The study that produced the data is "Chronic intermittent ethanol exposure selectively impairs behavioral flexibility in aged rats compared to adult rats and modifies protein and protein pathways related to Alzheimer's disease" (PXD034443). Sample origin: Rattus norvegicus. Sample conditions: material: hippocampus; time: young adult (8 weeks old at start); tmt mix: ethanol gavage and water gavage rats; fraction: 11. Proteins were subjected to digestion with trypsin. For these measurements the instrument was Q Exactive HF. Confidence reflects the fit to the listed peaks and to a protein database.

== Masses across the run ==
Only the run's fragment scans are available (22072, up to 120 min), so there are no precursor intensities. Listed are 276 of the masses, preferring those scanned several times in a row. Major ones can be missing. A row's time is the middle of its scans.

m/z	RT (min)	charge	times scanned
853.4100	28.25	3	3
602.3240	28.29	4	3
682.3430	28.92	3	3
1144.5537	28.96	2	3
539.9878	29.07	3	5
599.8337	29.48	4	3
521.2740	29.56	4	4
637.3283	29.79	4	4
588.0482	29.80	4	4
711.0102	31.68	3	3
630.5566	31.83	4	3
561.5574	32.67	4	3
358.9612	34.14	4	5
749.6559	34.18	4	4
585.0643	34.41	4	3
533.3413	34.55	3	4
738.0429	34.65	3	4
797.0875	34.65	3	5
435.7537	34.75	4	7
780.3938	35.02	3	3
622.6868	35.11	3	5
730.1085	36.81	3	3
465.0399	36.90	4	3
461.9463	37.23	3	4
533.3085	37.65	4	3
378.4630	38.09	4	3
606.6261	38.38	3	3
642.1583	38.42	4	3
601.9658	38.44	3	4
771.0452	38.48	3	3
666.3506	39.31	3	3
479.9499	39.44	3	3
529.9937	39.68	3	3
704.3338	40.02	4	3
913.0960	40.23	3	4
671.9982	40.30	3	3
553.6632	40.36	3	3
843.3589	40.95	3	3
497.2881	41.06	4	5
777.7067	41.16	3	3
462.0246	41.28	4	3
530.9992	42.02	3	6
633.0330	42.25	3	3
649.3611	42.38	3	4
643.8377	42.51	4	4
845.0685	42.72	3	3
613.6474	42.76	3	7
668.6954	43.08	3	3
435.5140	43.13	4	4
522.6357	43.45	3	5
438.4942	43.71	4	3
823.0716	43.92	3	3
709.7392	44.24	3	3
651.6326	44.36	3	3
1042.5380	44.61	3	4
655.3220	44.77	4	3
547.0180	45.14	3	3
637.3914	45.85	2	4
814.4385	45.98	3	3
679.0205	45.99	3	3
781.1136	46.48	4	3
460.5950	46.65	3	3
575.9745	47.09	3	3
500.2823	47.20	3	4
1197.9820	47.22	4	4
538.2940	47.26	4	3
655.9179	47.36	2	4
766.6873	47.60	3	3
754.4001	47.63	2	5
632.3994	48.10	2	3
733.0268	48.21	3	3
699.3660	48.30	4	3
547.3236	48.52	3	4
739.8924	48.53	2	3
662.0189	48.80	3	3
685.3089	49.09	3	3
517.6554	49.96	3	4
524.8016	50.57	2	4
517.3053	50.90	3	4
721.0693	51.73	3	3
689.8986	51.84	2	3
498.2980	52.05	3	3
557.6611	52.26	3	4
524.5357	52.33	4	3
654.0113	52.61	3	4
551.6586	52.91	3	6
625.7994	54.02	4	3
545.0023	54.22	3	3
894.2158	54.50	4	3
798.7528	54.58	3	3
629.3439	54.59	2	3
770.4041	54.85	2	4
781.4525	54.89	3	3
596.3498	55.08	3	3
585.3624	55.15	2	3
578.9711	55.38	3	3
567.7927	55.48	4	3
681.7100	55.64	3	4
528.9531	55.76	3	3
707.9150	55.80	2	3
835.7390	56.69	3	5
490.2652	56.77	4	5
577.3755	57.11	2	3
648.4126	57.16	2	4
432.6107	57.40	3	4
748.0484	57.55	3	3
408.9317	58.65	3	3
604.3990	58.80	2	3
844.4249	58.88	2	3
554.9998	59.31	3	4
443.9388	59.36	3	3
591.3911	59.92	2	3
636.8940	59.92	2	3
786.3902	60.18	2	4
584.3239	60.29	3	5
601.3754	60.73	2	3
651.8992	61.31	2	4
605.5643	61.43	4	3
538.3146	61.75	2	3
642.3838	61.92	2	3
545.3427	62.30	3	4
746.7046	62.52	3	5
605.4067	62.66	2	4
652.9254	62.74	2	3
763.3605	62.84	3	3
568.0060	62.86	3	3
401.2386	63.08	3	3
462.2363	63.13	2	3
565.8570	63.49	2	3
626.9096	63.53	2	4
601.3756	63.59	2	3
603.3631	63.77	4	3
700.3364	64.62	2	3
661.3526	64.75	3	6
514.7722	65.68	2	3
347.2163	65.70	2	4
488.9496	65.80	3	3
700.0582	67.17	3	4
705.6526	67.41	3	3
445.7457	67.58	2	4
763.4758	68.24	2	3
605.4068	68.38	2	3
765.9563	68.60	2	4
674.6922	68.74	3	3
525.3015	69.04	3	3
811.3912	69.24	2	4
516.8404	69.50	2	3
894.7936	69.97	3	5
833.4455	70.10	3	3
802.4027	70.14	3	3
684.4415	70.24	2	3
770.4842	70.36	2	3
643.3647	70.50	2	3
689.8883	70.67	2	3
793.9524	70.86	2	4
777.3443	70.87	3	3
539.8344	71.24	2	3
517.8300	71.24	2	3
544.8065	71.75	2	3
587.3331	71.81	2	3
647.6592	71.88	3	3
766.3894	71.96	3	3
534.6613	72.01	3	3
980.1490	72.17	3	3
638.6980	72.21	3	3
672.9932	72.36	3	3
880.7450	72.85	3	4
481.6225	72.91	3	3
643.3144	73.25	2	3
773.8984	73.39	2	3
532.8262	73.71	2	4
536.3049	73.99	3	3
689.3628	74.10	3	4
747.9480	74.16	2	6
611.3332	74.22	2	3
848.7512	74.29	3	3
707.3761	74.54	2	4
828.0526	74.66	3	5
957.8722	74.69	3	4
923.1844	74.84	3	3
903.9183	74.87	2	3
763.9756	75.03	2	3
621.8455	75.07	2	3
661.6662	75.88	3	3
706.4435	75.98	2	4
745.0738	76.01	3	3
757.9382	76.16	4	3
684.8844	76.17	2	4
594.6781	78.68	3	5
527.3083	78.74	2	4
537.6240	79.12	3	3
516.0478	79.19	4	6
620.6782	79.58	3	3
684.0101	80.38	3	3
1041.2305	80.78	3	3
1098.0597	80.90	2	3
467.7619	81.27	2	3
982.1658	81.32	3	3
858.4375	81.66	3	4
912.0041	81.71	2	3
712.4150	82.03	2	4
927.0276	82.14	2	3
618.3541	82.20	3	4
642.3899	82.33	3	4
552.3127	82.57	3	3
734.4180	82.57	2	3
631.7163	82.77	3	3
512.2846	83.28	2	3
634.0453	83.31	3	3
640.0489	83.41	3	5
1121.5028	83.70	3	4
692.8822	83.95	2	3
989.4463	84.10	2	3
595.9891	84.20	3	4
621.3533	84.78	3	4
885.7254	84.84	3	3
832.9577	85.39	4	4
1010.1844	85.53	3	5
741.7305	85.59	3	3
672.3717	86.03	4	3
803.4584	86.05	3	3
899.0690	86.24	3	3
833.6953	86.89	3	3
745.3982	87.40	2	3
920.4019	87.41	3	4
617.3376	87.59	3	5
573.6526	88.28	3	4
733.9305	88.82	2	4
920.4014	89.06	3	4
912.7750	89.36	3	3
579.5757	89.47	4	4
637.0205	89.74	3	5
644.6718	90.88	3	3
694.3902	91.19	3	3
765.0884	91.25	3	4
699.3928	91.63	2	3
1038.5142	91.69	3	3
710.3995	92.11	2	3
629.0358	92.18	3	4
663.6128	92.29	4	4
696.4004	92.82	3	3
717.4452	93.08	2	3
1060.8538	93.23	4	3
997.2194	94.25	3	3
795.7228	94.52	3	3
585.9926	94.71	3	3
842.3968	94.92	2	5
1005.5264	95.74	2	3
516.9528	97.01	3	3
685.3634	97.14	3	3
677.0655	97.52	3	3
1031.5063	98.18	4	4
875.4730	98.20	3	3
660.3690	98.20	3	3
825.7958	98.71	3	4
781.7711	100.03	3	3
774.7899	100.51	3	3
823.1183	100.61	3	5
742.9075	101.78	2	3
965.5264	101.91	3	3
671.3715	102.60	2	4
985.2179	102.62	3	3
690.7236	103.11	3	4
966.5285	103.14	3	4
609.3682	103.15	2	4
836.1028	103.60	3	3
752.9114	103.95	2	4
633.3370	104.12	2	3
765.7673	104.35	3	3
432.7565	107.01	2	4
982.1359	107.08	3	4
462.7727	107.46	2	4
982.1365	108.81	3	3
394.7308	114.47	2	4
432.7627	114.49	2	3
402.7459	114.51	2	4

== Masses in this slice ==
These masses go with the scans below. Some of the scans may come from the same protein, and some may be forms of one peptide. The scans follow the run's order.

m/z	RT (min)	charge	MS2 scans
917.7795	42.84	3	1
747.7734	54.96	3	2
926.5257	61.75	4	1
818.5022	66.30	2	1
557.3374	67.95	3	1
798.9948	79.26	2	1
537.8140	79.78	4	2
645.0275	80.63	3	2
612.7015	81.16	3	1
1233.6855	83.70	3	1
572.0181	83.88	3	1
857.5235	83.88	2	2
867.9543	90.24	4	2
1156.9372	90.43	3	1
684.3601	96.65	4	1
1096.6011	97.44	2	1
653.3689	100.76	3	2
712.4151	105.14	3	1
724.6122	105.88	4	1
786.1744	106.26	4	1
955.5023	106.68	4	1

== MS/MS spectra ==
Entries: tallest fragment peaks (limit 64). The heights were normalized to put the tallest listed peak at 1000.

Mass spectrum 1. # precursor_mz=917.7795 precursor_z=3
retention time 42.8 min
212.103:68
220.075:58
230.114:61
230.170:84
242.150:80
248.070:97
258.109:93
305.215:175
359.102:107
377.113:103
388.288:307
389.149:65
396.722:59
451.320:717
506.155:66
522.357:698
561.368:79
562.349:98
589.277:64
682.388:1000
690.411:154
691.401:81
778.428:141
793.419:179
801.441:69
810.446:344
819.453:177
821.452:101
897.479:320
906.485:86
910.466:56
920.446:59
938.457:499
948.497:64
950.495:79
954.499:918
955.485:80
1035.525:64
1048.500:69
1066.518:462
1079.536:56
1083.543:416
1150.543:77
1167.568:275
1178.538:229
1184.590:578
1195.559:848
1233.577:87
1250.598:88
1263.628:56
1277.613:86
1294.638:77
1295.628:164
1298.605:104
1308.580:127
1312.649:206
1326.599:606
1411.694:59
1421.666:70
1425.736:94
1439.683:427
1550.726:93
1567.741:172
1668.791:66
What each peak is: 212.103 [internal QT-18], 220.075 [a2], 230.114 [internal QT], 242.150 [internal LQ], 248.070 [b2], 258.109 [internal QE], 305.215 [cleaved tag], 359.102 [b3-18], 377.113 [b3], 389.149 [internal QEM], 451.320 [y1], 506.155 [b4], 522.357 [y2], 561.368 [internal K[+304.2071]Q], 562.349 [internal EK[+304.2071]], 589.277 [b7-18(2+)], 682.388 [y3], 690.411 [internal EK[+304.2071]Q], 778.428 [internal SEEK[+304.2071]], 793.419 [y4-17], 810.446 [y4], 819.453 [internal EEK[+304.2071]Q], 821.452 [internal K[+304.2071]QEM], 897.479 [y5], 910.466 [a5], 920.446 [b5-18], 938.457 [b5], 954.499 [y6], 1048.500 [b6-18], 1066.518 [b6], 1083.543 [y7], 1167.568 [y8-17], 1178.538 [b7-17], 1184.590 [y8], 1195.559 [b7], 1294.638 [y9-18], 1295.628 [y9-17], 1298.605 [a8], 1308.580 [b8-18], 1312.649 [y9], 1326.599 [b8], 1411.694 [a9], 1421.666 [b9-18], 1425.736 [y10], 1439.683 [b9], 1550.726 [b10-17], 1567.741 [b10], 1668.791 [b11]
Suggested sequence: C[+57.0215]SEEK[+304.2071]QEMLQTEGSQC[+57.0215]AK[+304.2071]
Match probability: 99%
From: V-type proton ATPase subunit H (Atp6v1h, A0A8I5ZWI2)

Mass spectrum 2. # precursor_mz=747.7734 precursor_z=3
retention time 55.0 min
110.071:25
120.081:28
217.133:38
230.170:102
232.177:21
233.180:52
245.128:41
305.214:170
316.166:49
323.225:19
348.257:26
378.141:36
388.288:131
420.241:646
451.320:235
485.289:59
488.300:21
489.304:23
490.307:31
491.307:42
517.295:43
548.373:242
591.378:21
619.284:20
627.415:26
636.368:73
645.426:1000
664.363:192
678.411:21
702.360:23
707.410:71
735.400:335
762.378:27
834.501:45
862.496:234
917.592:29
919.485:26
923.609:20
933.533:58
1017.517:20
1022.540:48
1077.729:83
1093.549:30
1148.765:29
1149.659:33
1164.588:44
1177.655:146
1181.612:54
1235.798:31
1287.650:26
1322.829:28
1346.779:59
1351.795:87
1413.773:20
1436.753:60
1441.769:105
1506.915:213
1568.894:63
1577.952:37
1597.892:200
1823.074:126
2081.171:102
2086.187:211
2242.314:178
What each peak is: 120.081 [Imm-F], 217.133 [internal PF-28], 245.128 [internal PF], 305.214 [cleaved tag], 316.166 [internal PFA], 420.241 [b1], 451.320 [y1], 489.304 [a2], 517.295 [b2], 548.373 [y2], 591.378 [internal SAK[+304.2071]], 627.415 [y3-18], 636.368 [a3], 645.426 [y3], 664.363 [b3], 678.411 [internal SSAK[+304.2071]], 707.410 [a4], 735.400 [b4], 862.496 [internal PSSSAK[+304.2071]], 919.485 [b6], 1077.729 [y4], 1093.549 [b8], 1148.765 [y5], 1164.588 [b9], 1235.798 [y6], 1322.829 [y7], 1506.915 [y9], 1577.952 [y10]
Suggested sequence: [+304.2071]-DPFAPSSSAK[+304.2071]PPK[+304.2071]
Match probability: 99%
From: Epidermal growth factor receptor substrate 15-like 1 (Eps15l1, A0A8I6A726)

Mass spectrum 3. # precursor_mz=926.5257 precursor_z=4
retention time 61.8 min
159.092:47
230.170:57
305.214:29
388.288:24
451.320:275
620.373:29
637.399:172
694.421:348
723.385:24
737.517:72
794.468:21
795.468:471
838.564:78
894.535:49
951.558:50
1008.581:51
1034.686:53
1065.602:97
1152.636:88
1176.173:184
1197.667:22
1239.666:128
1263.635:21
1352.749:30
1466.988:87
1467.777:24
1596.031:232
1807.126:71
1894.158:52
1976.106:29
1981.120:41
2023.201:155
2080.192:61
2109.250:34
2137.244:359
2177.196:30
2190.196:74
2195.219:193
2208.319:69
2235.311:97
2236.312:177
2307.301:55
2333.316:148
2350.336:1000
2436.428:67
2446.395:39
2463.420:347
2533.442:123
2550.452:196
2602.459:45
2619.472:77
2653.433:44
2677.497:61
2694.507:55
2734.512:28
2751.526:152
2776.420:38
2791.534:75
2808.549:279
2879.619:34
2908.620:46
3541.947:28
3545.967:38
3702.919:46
What each peak is: 159.092 [Imm-W], 305.214 [cleaved tag], 451.320 [y1], 620.373 [y2-17], 637.399 [y2], 694.421 [y3], 737.517 [b1], 795.468 [y4], 838.564 [b2], 894.535 [y5], 951.558 [y6], 1008.581 [y7], 1034.686 [b4], 1065.602 [y8], 1152.636 [y9], 1176.173 [b13(2+)], 1239.666 [y10], 1352.749 [y11], 1466.988 [b5], 1467.777 [y12], 1596.031 [b6], 1807.126 [b8], 1894.158 [b9], 2023.201 [b10], 2109.250 [a11], 2137.244 [b11], 2208.319 [a12], 2236.312 [b12], 2333.316 [b13-18], 2446.395 [b14-18], 2533.442 [b15-18], 2677.497 [b17-18], 2734.512 [b18-18], 2791.534 [b19-18], 2908.620 [b20]
Suggested sequence: [+304.2071]-K[+304.2071]TPVK[+304.2071]EPNSENVDISSGGGVTGWK[+304.2071]
Match probability: 99%
From: Ras-related protein Rab-10 (Rab10, P35281)

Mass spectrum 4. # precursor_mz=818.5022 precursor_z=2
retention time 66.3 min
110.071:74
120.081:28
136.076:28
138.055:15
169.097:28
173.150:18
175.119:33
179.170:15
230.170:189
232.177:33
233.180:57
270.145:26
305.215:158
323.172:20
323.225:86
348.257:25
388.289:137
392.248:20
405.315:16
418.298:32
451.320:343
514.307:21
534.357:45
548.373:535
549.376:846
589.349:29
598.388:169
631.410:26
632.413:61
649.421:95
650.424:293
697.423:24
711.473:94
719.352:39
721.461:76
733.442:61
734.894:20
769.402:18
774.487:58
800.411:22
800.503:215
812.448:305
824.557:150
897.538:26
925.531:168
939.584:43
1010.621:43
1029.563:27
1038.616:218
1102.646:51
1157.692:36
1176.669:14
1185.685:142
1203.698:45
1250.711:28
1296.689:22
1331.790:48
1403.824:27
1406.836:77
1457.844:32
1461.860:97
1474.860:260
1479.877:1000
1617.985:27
What each peak is: 120.081 [Imm-F], 136.076 [Imm-Y], 305.215 [cleaved tag], 405.315 [a1], 451.320 [y1], 534.357 [b2], 598.388 [y2], 697.423 [b3], 711.473 [y3], 812.448 [b4], 824.557 [y4], 897.538 [a5], 925.531 [b5], 939.584 [y5], 1010.621 [a6], 1038.616 [b6], 1102.646 [y6], 1157.692 [a7], 1185.685 [b7], 1203.698 [y7]
Suggested sequence: K[+304.2071]TYDLLFK[+304.2071]
Match probability: 85%
Next best: [+304.2071]-KTYDLLFK[+304.2071] (10%)
From: Ras-related protein Rab-10 (Rab10, P35281)

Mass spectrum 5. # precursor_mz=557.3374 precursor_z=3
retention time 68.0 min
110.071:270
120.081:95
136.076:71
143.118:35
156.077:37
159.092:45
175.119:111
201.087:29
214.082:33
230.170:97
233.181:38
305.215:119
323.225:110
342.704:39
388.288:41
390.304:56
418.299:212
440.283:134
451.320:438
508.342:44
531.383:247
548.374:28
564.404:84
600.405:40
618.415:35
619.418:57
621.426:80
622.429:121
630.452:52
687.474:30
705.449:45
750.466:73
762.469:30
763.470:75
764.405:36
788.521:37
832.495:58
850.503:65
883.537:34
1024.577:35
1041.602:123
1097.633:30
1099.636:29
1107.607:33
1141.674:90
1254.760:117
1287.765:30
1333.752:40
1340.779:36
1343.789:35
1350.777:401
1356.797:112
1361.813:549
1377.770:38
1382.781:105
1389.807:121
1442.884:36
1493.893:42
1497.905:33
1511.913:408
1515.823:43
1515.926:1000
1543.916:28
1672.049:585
What each peak is: 305.215 [cleaved tag], 390.304 [a1], 418.299 [b1], 451.320 [y1], 531.383 [b2], 564.404 [y2], 600.405 [b3-18], 618.415 [b3], 621.426 [y3], 705.449 [b4], 750.466 [y4], 762.469 [b5]
Suggested sequence: [+304.2071]-LLSSGSAEGLK[+304.2071]
Match probability: 99%
From: IgLON family member 5 (Iglon5, A0ABK0LA63)

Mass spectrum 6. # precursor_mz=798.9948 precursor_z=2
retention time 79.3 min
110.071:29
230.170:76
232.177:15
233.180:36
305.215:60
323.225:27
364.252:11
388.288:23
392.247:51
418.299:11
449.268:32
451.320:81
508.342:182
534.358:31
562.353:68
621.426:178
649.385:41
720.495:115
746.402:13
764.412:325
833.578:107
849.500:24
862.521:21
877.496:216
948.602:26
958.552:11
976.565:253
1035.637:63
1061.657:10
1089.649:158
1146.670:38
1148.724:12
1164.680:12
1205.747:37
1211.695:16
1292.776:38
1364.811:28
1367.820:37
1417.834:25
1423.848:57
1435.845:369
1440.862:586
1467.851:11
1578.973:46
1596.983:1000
What each peak is: 305.215 [cleaved tag], 364.252 [a1], 392.247 [b1], 449.268 [b2], 451.320 [y1], 508.342 [y2], 534.358 [a3], 562.353 [b3], 621.426 [y3], 649.385 [b4], 720.495 [y4], 746.402 [b5-18], 764.412 [b5], 833.578 [y5], 849.500 [a6], 877.496 [b6], 948.602 [y6], 958.552 [b7-18], 976.565 [b7], 1035.637 [y7], 1061.657 [a8], 1089.649 [b8], 1146.670 [b9], 1148.724 [y8], 1205.747 [y9], 1596.983 [prec]
Suggested sequence: [+304.2071]-SGLSDIVLGK[+304.2071]
Match probability: 99%
From: Epidermal growth factor receptor substrate 15-like 1 (Eps15l1, A0A8I6A726)

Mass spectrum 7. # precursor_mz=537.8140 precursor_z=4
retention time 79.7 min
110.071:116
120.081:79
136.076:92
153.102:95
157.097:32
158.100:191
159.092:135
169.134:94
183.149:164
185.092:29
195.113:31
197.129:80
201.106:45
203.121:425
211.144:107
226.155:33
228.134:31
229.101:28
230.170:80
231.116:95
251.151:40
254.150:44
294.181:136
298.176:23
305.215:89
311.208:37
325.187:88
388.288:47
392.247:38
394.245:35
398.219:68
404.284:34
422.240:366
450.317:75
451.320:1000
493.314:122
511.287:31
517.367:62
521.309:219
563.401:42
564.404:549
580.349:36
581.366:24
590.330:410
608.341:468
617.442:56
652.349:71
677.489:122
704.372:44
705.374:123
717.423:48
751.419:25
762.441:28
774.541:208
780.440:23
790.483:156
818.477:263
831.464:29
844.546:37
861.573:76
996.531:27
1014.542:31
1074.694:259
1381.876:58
What each peak is: 110.071 [Imm-H], 305.215 [cleaved tag], 451.320 [y1], 564.404 [y2], 844.546 [b5]
Suggested sequence: [+304.2071]-ALELLHSC[+57.0215]VQELK[+304.2071]
Match probability: 90%
From: Trafficking protein particle complex subunit 10 (Trappc10, F1MAQ4)

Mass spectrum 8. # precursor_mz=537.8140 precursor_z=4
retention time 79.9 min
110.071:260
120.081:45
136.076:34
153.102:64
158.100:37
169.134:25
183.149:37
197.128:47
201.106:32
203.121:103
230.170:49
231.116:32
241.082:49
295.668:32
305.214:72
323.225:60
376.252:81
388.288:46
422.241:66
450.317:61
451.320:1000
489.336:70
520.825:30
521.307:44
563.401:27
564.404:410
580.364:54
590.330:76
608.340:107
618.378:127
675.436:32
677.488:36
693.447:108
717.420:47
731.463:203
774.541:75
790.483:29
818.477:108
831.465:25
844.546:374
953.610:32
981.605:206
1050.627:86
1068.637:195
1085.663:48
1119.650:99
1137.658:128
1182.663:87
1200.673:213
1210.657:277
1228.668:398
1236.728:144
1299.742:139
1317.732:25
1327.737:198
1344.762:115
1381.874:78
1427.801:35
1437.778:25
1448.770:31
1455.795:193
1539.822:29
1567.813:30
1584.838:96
Same precursor as scan 7 and at about the same time. Recurring here: that scan's b5, y1 and y2.
What each peak is: 110.071 [Imm-H], 305.214 [cleaved tag], 376.252 [b1], 451.320 [y1], 489.336 [b2], 564.404 [y2], 618.378 [b3], 675.436 [y3-18], 693.447 [y3], 731.463 [b4], 844.546 [b5], 953.610 [a6], 981.605 [b6], 1050.627 [b7-18], 1068.637 [b7], 1200.673 [a8], 1210.657 [b8-18], 1228.668 [b8], 1299.742 [a9], 1327.737 [b9], 1427.801 [a10], 1437.778 [b10-18], 1455.795 [b10], 1567.813 [b11-17], 1584.838 [b11]
Suggested sequence: [+304.2071]-ALELLHSC[+57.0215]VQELK[+304.2071]
Match probability: 99%
From: Trafficking protein particle complex subunit 10 (Trappc10, F1MAQ4)

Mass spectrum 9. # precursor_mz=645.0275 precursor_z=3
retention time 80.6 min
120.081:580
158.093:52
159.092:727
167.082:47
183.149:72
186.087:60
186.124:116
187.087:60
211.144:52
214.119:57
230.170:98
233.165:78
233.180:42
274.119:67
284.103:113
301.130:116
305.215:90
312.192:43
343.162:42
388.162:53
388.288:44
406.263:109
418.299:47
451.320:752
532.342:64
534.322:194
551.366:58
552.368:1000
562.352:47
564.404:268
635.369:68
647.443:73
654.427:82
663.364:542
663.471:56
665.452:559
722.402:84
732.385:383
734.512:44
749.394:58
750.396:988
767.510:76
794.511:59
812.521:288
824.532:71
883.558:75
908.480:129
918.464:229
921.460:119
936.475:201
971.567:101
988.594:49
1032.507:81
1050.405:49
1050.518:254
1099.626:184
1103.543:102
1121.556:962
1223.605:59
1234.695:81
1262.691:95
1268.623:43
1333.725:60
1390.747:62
What each peak is: 120.081 [Imm-F], 158.093 [internal NA-28], 159.092 [Imm-W], 186.087 [internal NA], 274.119 [internal SW], 301.130 [internal WN], 305.215 [cleaved tag], 388.162 [internal SWN], 406.263 [b1], 451.320 [y1], 534.322 [b2], 552.368 [y2], 635.369 [a3], 647.443 [y3-18], 663.364 [b3], 665.452 [y3], 722.402 [a4], 732.385 [b4-18], 750.396 [b4], 794.511 [y4-18], 812.521 [y4], 883.558 [y5], 908.480 [a5], 918.464 [b5-18], 936.475 [b5], 1032.507 [b6-18], 1050.518 [b6], 1103.543 [b7-18], 1121.556 [b7], 1268.623 [b8]
Suggested sequence: [+304.2071]-TQESWNAFLTK[+304.2071]
Match probability: 99%
From: Trafficking protein particle complex subunit 10 (Trappc10, F1MAQ4)

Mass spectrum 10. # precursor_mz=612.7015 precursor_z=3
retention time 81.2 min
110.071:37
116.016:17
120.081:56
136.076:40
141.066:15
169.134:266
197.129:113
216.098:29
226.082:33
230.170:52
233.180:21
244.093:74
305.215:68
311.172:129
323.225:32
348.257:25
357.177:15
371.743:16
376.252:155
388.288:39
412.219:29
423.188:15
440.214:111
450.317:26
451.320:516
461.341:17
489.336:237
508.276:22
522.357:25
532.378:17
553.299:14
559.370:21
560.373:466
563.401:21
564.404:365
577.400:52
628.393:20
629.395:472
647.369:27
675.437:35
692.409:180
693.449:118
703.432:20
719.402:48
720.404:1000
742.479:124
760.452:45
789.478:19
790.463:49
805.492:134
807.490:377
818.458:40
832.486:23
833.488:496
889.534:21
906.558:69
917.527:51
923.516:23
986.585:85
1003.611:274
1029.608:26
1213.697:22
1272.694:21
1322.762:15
What each peak is: 169.134 [internal PV-28], 197.129 [internal PV], 216.098 [internal NE-28], 226.082 [internal NE-18], 244.093 [internal NE], 305.215 [cleaved tag], 311.172 [internal PVN], 348.257 [a1], 357.177 [internal NEL], 376.252 [b1], 440.214 [internal PVNE], 451.320 [y1], 461.341 [a2], 489.336 [b2], 532.378 [a3], 553.299 [internal PVNEL], 560.373 [b3], 564.404 [y2], 675.437 [y3-18], 692.409 [a4], 693.449 [y3], 720.404 [b4], 789.478 [y4-18], 790.463 [y4-17], 805.492 [a5], 807.490 [y4], 833.488 [b5], 889.534 [y5-17], 906.558 [y5], 986.585 [y6-17], 1003.611 [y6], 1029.608 [b7], 1272.694 [b9]
Suggested sequence: [+304.2071]-ALAC[+57.0215]IPVNELK[+304.2071]
Match probability: 99%
From: Peptide-N(4)-(N-acetyl-beta-glucosaminyl)asparagine amidase (Ngly1, Q5XI55)

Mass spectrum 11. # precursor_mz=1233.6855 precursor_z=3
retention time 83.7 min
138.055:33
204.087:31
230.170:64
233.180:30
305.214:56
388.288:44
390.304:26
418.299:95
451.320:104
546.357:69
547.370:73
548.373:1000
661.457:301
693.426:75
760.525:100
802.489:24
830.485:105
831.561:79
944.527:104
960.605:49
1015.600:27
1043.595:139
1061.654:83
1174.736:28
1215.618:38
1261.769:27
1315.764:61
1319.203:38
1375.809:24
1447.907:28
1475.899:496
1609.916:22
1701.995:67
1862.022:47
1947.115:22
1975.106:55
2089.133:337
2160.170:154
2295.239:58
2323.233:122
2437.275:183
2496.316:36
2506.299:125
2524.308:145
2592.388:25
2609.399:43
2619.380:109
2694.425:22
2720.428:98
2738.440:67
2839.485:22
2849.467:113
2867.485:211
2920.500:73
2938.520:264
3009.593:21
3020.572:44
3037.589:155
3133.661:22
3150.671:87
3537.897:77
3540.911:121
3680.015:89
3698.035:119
What each peak is: 305.214 [cleaved tag], 390.304 [a1], 418.299 [b1], 451.320 [y1], 546.357 [b2], 548.373 [y2], 661.457 [y3], 693.426 [b3], 760.525 [y4], 802.489 [a4], 830.485 [b4], 831.561 [y5], 944.527 [b5], 960.605 [y6], 1015.600 [a6], 1043.595 [b6], 1061.654 [y7], 1174.736 [y8], 1261.769 [y9], 1375.809 [y10], 1447.907 [a7], 1475.899 [b7], 1609.916 [y12], 1701.995 [b9], 1862.022 [b10], 1947.115 [a11], 1975.106 [b11], 3020.572 [b21-18], 3133.661 [b22-18]
Suggested sequence: [+304.2071]-IQFHNVK[+304.2071]PEC[+57.0215]LDAYNSLTEAVLPK[+304.2071]
Match probability: 99%
From: Nipsnap homolog 1 (Nipsnap1, A0A8I6ALY8)

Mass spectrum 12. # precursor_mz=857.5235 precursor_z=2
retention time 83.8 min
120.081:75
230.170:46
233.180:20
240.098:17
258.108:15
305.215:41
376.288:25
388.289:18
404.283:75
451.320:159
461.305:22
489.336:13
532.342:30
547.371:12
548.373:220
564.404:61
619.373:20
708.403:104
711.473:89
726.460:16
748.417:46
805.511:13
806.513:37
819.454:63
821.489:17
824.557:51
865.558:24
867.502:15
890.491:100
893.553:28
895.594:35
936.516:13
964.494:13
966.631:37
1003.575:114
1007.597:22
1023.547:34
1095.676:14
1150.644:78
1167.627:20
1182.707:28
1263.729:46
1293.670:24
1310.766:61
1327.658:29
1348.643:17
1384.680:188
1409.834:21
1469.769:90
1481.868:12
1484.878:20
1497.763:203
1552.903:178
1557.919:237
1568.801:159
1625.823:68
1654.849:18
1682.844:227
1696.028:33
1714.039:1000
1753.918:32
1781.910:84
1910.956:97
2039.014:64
What each peak is: 120.081 [Imm-F], 305.215 [cleaved tag], 376.288 [a1], 404.283 [b1], 451.320 [y1], 461.305 [b2], 532.342 [b3], 564.404 [y2], 619.373 [b4], 711.473 [y3], 748.417 [b5], 819.454 [b6], 824.557 [y4], 890.491 [b7], 895.594 [y5], 966.631 [y6], 1003.575 [b8], 1095.676 [y7], 1150.644 [b9], 1182.707 [y8], 1263.729 [b10], 1310.766 [y10], 1714.039 [prec]
Suggested sequence: [+304.2071]-VGASEAALFLK[+304.2071]
Match probability: 99%
From: Epidermal growth factor receptor substrate 15-like 1 (Eps15l1, A0A8I6A726)

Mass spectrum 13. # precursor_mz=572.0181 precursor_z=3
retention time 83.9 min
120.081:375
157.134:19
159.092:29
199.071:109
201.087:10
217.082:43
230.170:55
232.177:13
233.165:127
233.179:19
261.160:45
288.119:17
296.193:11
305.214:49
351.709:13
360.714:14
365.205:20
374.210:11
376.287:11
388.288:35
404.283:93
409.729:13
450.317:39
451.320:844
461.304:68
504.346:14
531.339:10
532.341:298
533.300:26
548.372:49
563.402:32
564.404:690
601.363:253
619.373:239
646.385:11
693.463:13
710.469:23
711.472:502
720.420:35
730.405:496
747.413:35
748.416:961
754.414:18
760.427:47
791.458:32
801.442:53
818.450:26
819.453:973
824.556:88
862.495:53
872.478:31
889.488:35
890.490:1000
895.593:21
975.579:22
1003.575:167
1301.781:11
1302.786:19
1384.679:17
Same neutral mass as scan 12, at another charge and at about the same time. Recurring here: scan 12's b6, b7, b8, y1, y2, y3, y4 and y5.
What each peak is: 120.081 [Imm-F], 199.071 [internal SE-18], 201.087 [internal EA], 217.082 [internal SE], 233.165 [internal LF-28], 261.160 [internal LF], 288.119 [internal ASE], 305.214 [cleaved tag], 376.287 [a1], 404.283 [b1], 451.320 [y1], 461.304 [b2], 504.346 [a3], 532.341 [b3], 564.404 [y2], 601.363 [b4-18], 619.373 [b4], 693.463 [y3-18], 711.472 [y3], 720.420 [a5], 730.405 [b5-18], 748.416 [b5], 791.458 [a6], 801.442 [b6-18], 819.453 [b6], 824.556 [y4], 862.495 [a7], 872.478 [b7-18], 890.490 [b7], 895.593 [y5], 975.579 [a8], 1003.575 [b8]
Suggested sequence: [+304.2071]-VGASEAALFLK[+304.2071]
Match probability: 99%
From: Epidermal growth factor receptor substrate 15-like 1 (Eps15l1, A0A8I6A726)

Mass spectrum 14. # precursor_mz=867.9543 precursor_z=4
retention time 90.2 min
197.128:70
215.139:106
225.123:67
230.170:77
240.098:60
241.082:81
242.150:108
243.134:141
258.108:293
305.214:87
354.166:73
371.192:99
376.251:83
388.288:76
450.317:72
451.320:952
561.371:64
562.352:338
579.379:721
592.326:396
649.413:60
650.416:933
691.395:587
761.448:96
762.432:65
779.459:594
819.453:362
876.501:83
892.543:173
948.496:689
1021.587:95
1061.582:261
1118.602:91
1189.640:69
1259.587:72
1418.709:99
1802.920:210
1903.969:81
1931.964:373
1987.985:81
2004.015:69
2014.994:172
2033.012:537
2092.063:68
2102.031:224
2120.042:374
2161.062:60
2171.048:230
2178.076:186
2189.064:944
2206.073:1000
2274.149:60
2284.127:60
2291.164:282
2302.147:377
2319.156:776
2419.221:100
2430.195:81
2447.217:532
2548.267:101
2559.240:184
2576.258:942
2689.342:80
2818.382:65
What each peak is: 215.139 [internal EL-28], 225.123 [internal EL-18], 240.098 [internal QE-18], 242.150 [internal LQ], 243.134 [internal EL], 258.108 [internal QE], 305.214 [cleaved tag], 371.192 [internal QEL], 376.251 [b1], 451.320 [y1], 561.371 [y2-18], 562.352 [y2-17], 579.379 [y2], 592.326 [b3], 650.416 [y3], 691.395 [b4], 761.448 [y4-18], 762.432 [y4-17], 779.459 [y4], 819.453 [b5], 892.543 [y5], 948.496 [b6], 1021.587 [y6], 1061.582 [b7], 1189.640 [b8], 1418.709 [b10], 1802.920 [b13], 1903.969 [a14], 1931.964 [b14], 2014.994 [b15-18], 2033.012 [b15], 2102.031 [b16-18], 2120.042 [b16], 2189.064 [b17-18], 2302.147 [b18-18], 2430.195 [b19-18], 2559.240 [b20-18]
Suggested sequence: [+304.2071]-ASEVQELQNDLDRETSSLQELEAQK[+304.2071]
Match probability: 99%
From: Epidermal growth factor receptor substrate 15-like 1 (Eps15l1, A0A8I6A726)

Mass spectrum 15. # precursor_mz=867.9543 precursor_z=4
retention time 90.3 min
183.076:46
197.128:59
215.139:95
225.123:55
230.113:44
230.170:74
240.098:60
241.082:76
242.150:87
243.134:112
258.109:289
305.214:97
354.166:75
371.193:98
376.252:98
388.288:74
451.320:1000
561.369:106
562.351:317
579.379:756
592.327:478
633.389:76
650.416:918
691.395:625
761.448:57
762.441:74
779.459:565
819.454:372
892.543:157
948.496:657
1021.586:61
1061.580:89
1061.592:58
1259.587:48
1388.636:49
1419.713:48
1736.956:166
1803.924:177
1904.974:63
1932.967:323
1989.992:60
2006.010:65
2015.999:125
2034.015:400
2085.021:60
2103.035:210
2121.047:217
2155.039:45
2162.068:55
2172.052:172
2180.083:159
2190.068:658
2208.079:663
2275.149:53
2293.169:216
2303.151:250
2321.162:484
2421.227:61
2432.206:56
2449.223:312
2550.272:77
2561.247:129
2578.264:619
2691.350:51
The same precursor as scan 14 and at about the same time. Shared peaks include scan 14's b6, b7, y1, y2, y3, y4, y5 and y6.
What each peak is: 215.139 [internal EL-28], 225.123 [internal EL-18], 230.113 [internal QE-28], 240.098 [internal QE-18], 242.150 [internal LQ], 243.134 [internal EL], 258.109 [internal QE], 305.214 [cleaved tag], 371.193 [internal QEL], 376.252 [b1], 451.320 [y1], 561.369 [y2-18], 562.351 [y2-17], 579.379 [y2], 592.327 [b3], 633.389 [y3-17], 650.416 [y3], 691.395 [b4], 761.448 [y4-18], 779.459 [y4], 819.454 [b5], 892.543 [y5], 948.496 [b6], 1021.586 [y6], 1061.580 [b7], 2015.999 [b15-17], 2103.035 [b16-17], 2190.068 [b17-17], 2303.151 [b18-17]
Suggested sequence: [+304.2071]-ASEVQELQNDLDRETSSLQELEAQK[+304.2071]
Match probability: 99%
From: Epidermal growth factor receptor substrate 15-like 1 (Eps15l1, A0A8I6A726)

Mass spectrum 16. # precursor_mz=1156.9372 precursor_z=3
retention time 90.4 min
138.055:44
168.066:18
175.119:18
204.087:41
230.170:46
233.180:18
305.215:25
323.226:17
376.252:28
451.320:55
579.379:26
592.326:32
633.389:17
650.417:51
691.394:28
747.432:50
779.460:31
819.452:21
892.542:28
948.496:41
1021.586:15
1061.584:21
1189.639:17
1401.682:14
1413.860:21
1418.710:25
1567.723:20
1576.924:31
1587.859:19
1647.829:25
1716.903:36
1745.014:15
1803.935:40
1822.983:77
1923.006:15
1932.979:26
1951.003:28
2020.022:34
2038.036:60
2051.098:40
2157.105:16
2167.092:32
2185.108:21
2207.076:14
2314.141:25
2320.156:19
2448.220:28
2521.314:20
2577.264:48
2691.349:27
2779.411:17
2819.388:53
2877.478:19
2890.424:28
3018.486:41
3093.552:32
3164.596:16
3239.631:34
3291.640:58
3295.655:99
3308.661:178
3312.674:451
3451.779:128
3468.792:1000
The same neutral mass as scan 14, at another charge and at about the same time. The peaks in common include that scan's b8, b10, y1, y2, y3, y4, y5 and y6.
What each peak is: 305.215 [cleaved tag], 376.252 [b1], 451.320 [y1], 579.379 [y2], 592.326 [b3], 633.389 [y3-17], 650.417 [y3], 691.394 [b4], 779.460 [y4], 819.452 [b5], 892.542 [y5], 948.496 [b6], 1021.586 [y6], 1061.584 [b7], 1189.639 [b8], 1401.682 [b10-17], 1418.710 [b10], 1822.983 [y13], 2051.098 [y15], 2207.076 [b17], 2320.156 [b18], 2448.220 [b19], 2521.314 [y19], 2577.264 [b20], 2819.388 [b22], 2877.478 [y22], 2890.424 [b23], 3018.486 [b24], 3093.552 [y24], 3468.792 [prec]
Suggested sequence: [+304.2071]-ASEVQELQNDLDRETSSLQELEAQK[+304.2071]
Match probability: 99%
From: Epidermal growth factor receptor substrate 15-like 1 (Eps15l1, A0A8I6A726)

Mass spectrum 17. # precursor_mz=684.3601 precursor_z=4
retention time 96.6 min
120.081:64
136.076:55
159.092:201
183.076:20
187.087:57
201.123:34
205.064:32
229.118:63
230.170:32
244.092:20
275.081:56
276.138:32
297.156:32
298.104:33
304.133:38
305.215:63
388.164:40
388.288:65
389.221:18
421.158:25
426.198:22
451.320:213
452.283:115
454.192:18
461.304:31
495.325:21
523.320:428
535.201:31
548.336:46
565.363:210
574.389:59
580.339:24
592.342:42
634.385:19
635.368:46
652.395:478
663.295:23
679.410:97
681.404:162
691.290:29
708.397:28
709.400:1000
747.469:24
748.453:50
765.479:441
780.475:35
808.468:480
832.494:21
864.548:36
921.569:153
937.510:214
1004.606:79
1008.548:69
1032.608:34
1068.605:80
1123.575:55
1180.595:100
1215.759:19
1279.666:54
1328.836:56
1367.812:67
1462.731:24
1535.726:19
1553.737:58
What each peak is: 120.081 [Imm-F], 159.092 [Imm-W], 201.123 [internal LS], 205.064 [internal M[+15.9949]G], 229.118 [internal VE], 244.092 [internal ADG], 275.081 [internal NC[+57.0215]], 304.133 [internal M[+15.9949]GV], 305.215 [cleaved tag], 388.164 [internal NC[+57.0215]I], 421.158 [internal C[+57.0215]IM[+15.9949]], 451.320 [y1], 452.283 [b1], 495.325 [a2], 523.320 [b2], 535.201 [internal NC[+57.0215]IM[+15.9949]], 548.336 [y2-17], 565.363 [y2], 634.385 [y3-18], 635.368 [y3-17], 652.395 [y3], 681.404 [a3], 709.400 [b3], 747.469 [y4-18], 748.453 [y4-17], 765.479 [y4], 780.475 [a4], 808.468 [b4], 864.548 [y5], 921.569 [y6], 937.510 [b5], 1004.606 [y7-64], 1008.548 [b6], 1068.605 [y7], 1123.575 [b7], 1180.595 [b8], 1279.666 [b9], 1535.726 [b11-18], 1553.737 [b11]
Suggested sequence: [+304.2071]-FAWVEADGVNC[+57.0215]IM[+15.9949]GVLSNK[+304.2071]
Match probability: 99%
From: V-type proton ATPase subunit H (Atp6v1h, A0A8I5ZWI2)

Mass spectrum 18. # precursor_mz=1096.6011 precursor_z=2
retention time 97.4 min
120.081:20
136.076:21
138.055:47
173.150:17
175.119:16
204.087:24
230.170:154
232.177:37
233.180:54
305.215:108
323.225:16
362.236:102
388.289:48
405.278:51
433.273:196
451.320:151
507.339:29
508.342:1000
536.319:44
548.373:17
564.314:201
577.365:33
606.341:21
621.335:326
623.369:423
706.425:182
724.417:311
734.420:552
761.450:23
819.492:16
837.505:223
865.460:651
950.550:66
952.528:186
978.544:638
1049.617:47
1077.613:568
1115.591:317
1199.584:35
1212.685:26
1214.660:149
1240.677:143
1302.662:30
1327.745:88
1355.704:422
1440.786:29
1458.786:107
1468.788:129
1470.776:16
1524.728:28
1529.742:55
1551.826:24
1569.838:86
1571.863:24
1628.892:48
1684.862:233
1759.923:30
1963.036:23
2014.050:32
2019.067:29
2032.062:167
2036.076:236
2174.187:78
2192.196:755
What each peak is: 136.076 [Imm-Y], 305.215 [cleaved tag], 362.236 [b1], 405.278 [a2], 433.273 [b2], 451.320 [y1], 508.342 [y2], 536.319 [a3], 564.314 [b3], 606.341 [y3-17], 621.335 [b4], 623.369 [y3], 706.425 [a5], 724.417 [y4], 734.420 [b5], 819.492 [y5-18], 837.505 [y5], 865.460 [b6], 950.550 [a7], 952.528 [y6], 978.544 [b7], 1049.617 [a8], 1077.613 [b8], 1115.591 [y7], 1212.685 [a9], 1214.660 [y8], 1240.677 [b9], 1327.745 [y9], 1355.704 [b10], 1440.786 [y10-18], 1458.786 [y10], 1468.788 [b11], 1551.826 [b12-18], 1569.838 [b12], 1571.863 [y11], 1628.892 [y12], 1684.862 [b13], 1759.923 [y13], 2192.196 [prec]
Suggested sequence: [+304.2071]-GAMGIMLVYDITN[+0.9840]GK[+304.2071]
Match probability: 99%
From: Ras-related protein Rab-10 (Rab10, P35281)

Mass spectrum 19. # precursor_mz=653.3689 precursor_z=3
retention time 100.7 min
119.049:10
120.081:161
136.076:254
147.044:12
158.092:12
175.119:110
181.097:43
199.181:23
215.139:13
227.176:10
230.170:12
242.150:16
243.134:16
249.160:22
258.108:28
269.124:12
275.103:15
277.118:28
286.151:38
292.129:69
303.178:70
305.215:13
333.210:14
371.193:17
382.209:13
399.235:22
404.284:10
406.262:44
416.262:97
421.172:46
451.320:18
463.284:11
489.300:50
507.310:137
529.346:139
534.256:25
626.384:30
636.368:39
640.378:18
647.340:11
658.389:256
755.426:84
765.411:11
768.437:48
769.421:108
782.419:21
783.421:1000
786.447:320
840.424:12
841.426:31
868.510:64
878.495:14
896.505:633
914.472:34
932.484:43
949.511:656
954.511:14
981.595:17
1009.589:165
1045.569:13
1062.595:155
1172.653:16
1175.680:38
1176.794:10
What each peak is: 120.081 [Imm-F], 136.076 [Imm-Y], 158.092 [y1-17], 175.119 [y1], 199.181 [internal LI-28], 215.139 [internal EL-28], 227.176 [internal LI], 242.150 [internal LQ], 243.134 [internal EL], 258.108 [internal QE], 277.118 [internal FE], 286.151 [y2-17], 292.129 [internal YQ], 303.178 [y2], 305.215 [cleaved tag], 371.193 [internal QEL], 399.235 [y3-17], 406.262 [b1], 416.262 [y3], 421.172 [internal YQE], 489.300 [b2-18], 507.310 [b2], 529.346 [y4], 534.256 [internal IYQE], 626.384 [a3], 636.368 [b3-18], 640.378 [y5-18], 658.389 [y5], 755.426 [a4], 765.411 [b4-18], 768.437 [y6-18], 769.421 [y6-17], 783.421 [b4], 786.447 [y6], 868.510 [a5], 878.495 [b5-18], 896.505 [b5], 932.484 [y7-17], 949.511 [y7], 981.595 [a6], 1009.589 [b6], 1045.569 [y8-17], 1062.595 [y8], 1172.653 [b7], 1175.680 [y9]
Suggested sequence: [+304.2071]-TTFELIYQELLQR
Match probability: 99%
From: Inter alpha-trypsin inhibitor, heavy chain 4 (Itih4, F7EYF5)

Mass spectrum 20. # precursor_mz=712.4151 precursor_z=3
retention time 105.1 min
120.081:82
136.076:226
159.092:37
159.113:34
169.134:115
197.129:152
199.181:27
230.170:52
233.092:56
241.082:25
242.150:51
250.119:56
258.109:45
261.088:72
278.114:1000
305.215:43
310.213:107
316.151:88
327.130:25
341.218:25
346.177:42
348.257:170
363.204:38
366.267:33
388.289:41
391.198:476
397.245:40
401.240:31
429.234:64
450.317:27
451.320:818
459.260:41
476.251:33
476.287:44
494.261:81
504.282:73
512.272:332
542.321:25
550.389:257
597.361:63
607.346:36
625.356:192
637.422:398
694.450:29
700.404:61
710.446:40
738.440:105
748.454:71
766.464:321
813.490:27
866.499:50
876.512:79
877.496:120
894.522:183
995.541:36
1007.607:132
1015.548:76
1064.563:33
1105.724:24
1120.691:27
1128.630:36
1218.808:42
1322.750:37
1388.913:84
What each peak is: 136.076 [Imm-Y], 169.134 [internal PV-28], 197.129 [internal PV], 242.150 [internal LQ], 250.119 [a2], 258.109 [internal QE], 261.088 [b2-17], 278.114 [b2], 305.215 [cleaved tag], 310.213 [y3-18(2+)], 316.151 [internal LSD], 341.218 [internal NII], 363.204 [a3], 391.198 [b3], 397.245 [internal PVLS], 429.234 [internal LSDI], 451.320 [y1], 476.287 [a4], 504.282 [b4], 512.272 [internal PVLSD], 550.389 [y2], 625.356 [internal PVLSDI], 637.422 [y3], 700.404 [b6], 748.454 [y4-18], 766.464 [y4], 813.490 [b7], 876.512 [y5-18], 877.496 [y5-17], 894.522 [y5], 1007.607 [y6], 1015.548 [b9], 1120.691 [y7], 1128.630 [b10], 1322.750 [y9]
Suggested sequence: YNIIPVLSDILQESVK[+304.2071]
Match probability: 99%
From: V-type proton ATPase subunit H (Atp6v1h, A0A8I5ZWI2)

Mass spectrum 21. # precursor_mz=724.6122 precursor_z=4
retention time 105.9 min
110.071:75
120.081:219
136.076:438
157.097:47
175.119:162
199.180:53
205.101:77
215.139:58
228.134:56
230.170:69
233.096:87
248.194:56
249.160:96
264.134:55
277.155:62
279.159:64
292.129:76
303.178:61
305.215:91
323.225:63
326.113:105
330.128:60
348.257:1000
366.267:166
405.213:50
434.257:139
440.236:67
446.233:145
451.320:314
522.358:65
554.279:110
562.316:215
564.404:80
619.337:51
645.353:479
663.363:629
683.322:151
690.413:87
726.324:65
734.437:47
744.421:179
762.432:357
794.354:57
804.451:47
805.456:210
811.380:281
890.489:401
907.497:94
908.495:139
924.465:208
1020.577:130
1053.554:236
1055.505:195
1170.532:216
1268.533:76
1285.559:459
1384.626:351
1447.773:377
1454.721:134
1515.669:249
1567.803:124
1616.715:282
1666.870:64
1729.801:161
What each peak is: 110.071 [Imm-H], 136.076 [Imm-Y], 175.119 [y1], 205.101 [internal TM-28], 215.139 [internal LT], 228.134 [internal VQ], 233.096 [internal TM], 249.160 [internal YI-28], 264.134 [internal QY-28], 277.155 [internal YI], 292.129 [internal QY], 303.178 [y2], 305.215 [cleaved tag], 330.128 [internal VDD], 405.213 [internal QYI], 434.257 [b1], 440.236 [y3], 554.279 [y4], 562.316 [b2], 645.353 [b3-18], 663.363 [b3], 683.322 [y5], 734.437 [a4], 744.421 [b4-18], 762.432 [b4], 794.354 [y6-17], 811.380 [y6], 890.489 [b5], 924.465 [y7], 1053.554 [b6], 1055.505 [y8], 1170.532 [y9], 1268.533 [y10-17], 1285.559 [y10], 1384.626 [y11], 1515.669 [y12], 1616.715 [y13], 1729.801 [y14]
Suggested sequence: [+304.2071]-EQTVQYILTMVDDMLQENHQR
Match probability: 99%
From: V-type proton ATPase subunit H (Atp6v1h, A0A8I5ZWI2)

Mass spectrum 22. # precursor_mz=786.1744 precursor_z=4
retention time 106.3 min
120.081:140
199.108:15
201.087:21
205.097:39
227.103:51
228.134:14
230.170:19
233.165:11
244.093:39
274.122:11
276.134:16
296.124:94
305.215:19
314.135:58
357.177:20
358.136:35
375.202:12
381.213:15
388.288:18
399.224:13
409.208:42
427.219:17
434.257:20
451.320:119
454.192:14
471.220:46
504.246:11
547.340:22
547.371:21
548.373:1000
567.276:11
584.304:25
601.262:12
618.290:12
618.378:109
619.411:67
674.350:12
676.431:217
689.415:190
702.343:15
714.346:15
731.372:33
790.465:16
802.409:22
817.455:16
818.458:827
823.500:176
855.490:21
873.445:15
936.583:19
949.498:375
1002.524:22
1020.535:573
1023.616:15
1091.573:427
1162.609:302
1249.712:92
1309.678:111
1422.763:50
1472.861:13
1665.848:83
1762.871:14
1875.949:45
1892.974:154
What each peak is: 120.081 [Imm-F], 199.108 [internal PE-28], 201.087 [internal AE], 205.097 [internal FG], 227.103 [internal PE], 228.134 [internal LN], 244.093 [internal NE], 274.122 [internal MAA], 276.134 [internal FGA], 296.124 [internal PES-18], 305.215 [cleaved tag], 314.135 [internal PES], 357.177 [internal LNE], 358.136 [internal NEN], 375.202 [internal FLN], 427.219 [internal LPES], 434.257 [b1], 451.320 [y1], 471.220 [internal LNEN], 504.246 [internal FLNE], 547.340 [b2], 548.373 [y2], 618.378 [b3], 619.411 [y3], 676.431 [y4], 689.415 [b4], 790.465 [a5], 818.458 [b5], 823.500 [y5], 936.583 [y6], 949.498 [b6], 1002.524 [b7-18], 1020.535 [b7], 1023.616 [y7], 1091.573 [b8], 1162.609 [b9], 1249.712 [y9], 1309.678 [b10], 1422.763 [b11], 1665.848 [b13], 1762.871 [b14-17], 1875.949 [b15-17], 1892.974 [b15]
Suggested sequence: [+304.2071]-ELAAEMAAAFLNENLPESIFGAPK[+304.2071]
Match probability: 99%
From: Splicing factor 3B subunit 3 (Sf3b3, E9PT66)

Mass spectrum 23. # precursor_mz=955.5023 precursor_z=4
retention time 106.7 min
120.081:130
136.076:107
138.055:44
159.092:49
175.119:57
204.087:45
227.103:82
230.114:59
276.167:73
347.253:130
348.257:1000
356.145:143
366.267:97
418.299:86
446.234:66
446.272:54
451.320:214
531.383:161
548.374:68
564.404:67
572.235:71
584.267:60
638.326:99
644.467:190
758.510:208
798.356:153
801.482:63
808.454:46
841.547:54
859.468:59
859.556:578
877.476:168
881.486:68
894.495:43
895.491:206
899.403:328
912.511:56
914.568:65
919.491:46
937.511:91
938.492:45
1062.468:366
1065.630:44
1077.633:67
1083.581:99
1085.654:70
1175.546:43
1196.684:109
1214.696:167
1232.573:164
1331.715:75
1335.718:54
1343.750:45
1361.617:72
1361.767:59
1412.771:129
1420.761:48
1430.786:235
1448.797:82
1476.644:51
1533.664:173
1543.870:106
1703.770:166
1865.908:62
What each peak is: 120.081 [Imm-F], 136.076 [Imm-Y], 175.119 [y1], 227.103 [internal PE], 230.114 [internal TQ], 276.167 [y2], 356.145 [internal PEE], 418.299 [b1], 531.383 [b2], 638.326 [y5], 644.467 [b3], 758.510 [b4], 798.356 [y6], 841.547 [b5-18], 859.556 [b5], 899.403 [y7], 1062.468 [y8], 1085.654 [b7], 1175.546 [y9], 1196.684 [b8-18], 1214.696 [b8], 1232.573 [y10], 1343.750 [b9-18], 1361.617 [y11], 1361.767 [b9], 1430.786 [b10-18], 1448.797 [b10], 1476.644 [y12], 1533.664 [y13], 1543.870 [b11-18], 1703.770 [y15]
Suggested sequence: [+304.2071]-LLINTPEEFSILITQVGLGDEGLYTC[+57.0215]SFQTR
Match probability: 99%
From: IgLON family member 5 (Iglon5, A0ABK0LA63)

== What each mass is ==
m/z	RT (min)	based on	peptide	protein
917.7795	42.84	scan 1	C[+57.0215]SEEK[+304.2071]QEMLQTEGSQC[+57.0215]AK[+304.2071]	Atp6v1h
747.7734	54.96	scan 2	[+304.2071]-DPFAPSSSAK[+304.2071]PPK[+304.2071]	Eps15l1
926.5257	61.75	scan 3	[+304.2071]-K[+304.2071]TPVK[+304.2071]EPNSENVDISSGGGVTGWK[+304.2071]	Rab10
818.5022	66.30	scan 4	K[+304.2071]TYDLLFK[+304.2071] (site uncertain)	Rab10
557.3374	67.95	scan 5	[+304.2071]-LLSSGSAEGLK[+304.2071]	Iglon5
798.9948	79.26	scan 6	[+304.2071]-SGLSDIVLGK[+304.2071]	Eps15l1
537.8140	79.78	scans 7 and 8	[+304.2071]-ALELLHSC[+57.0215]VQELK[+304.2071]	Trappc10
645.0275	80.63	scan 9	[+304.2071]-TQESWNAFLTK[+304.2071]	Trappc10
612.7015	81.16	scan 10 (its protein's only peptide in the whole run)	[+304.2071]-ALAC[+57.0215]IPVNELK[+304.2071]	Ngly1 (rests on one peptide)
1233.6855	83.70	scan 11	[+304.2071]-IQFHNVK[+304.2071]PEC[+57.0215]LDAYNSLTEAVLPK[+304.2071]	Nipsnap1
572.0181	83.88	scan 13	[+304.2071]-VGASEAALFLK[+304.2071]	Eps15l1
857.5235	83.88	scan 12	[+304.2071]-VGASEAALFLK[+304.2071]	Eps15l1
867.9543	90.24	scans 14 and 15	[+304.2071]-ASEVQELQNDLDRETSSLQELEAQK[+304.2071]	Eps15l1
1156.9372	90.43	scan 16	[+304.2071]-ASEVQELQNDLDRETSSLQELEAQK[+304.2071]	Eps15l1
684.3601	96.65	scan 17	[+304.2071]-FAWVEADGVNC[+57.0215]IM[+15.9949]GVLSNK[+304.2071]	Atp6v1h
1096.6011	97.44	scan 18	[+304.2071]-GAMGIMLVYDITN[+0.9840]GK[+304.2071]	Rab10
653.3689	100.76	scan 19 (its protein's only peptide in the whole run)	[+304.2071]-TTFELIYQELLQR	Itih4 (rests on one peptide)
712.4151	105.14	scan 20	YNIIPVLSDILQESVK[+304.2071]	Atp6v1h
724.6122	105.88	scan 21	[+304.2071]-EQTVQYILTMVDDMLQENHQR	Atp6v1h
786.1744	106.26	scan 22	[+304.2071]-ELAAEMAAAFLNENLPESIFGAPK[+304.2071]	Sf3b3
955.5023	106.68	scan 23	[+304.2071]-LLINTPEEFSILITQVGLGDEGLYTC[+57.0215]SFQTR	Iglon5

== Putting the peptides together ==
- Scans 1, 17, 20 and 21: 4 peptides of V-type proton ATPase subunit H (Atp6v1h, A0A8I5ZWI2). These scans cover residues 58-75, 87-107, 216-234 and 263-278 of its 491 residues.
- Scans 2, 6, 12, 13, 14, 15 and 16: 4 peptides of Epidermal growth factor receptor substrate 15-like 1 (Eps15l1, A0A8I6A726). These scans cover residues 34-44, 46-55, 418-442 and 855-867 of its 925 residues.
- Scans 3, 4 and 18: 3 peptides of Ras-related protein Rab-10 (Rab10, P35281). These scans cover residues 4-11, 81-95 and 173-196 of its 200 residues.
- Scans 5 and 23: 2 peptides of IgLON family member 5 (Iglon5, A0ABK0LA63). These scans cover residues 87-117 and 256-266 of its 336 residues.
- Scans 7, 8 and 9: 2 peptides of Trafficking protein particle complex subunit 10 (Trappc10, F1MAQ4). These scans cover residues 175-185 and 331-343 of its 1259 residues.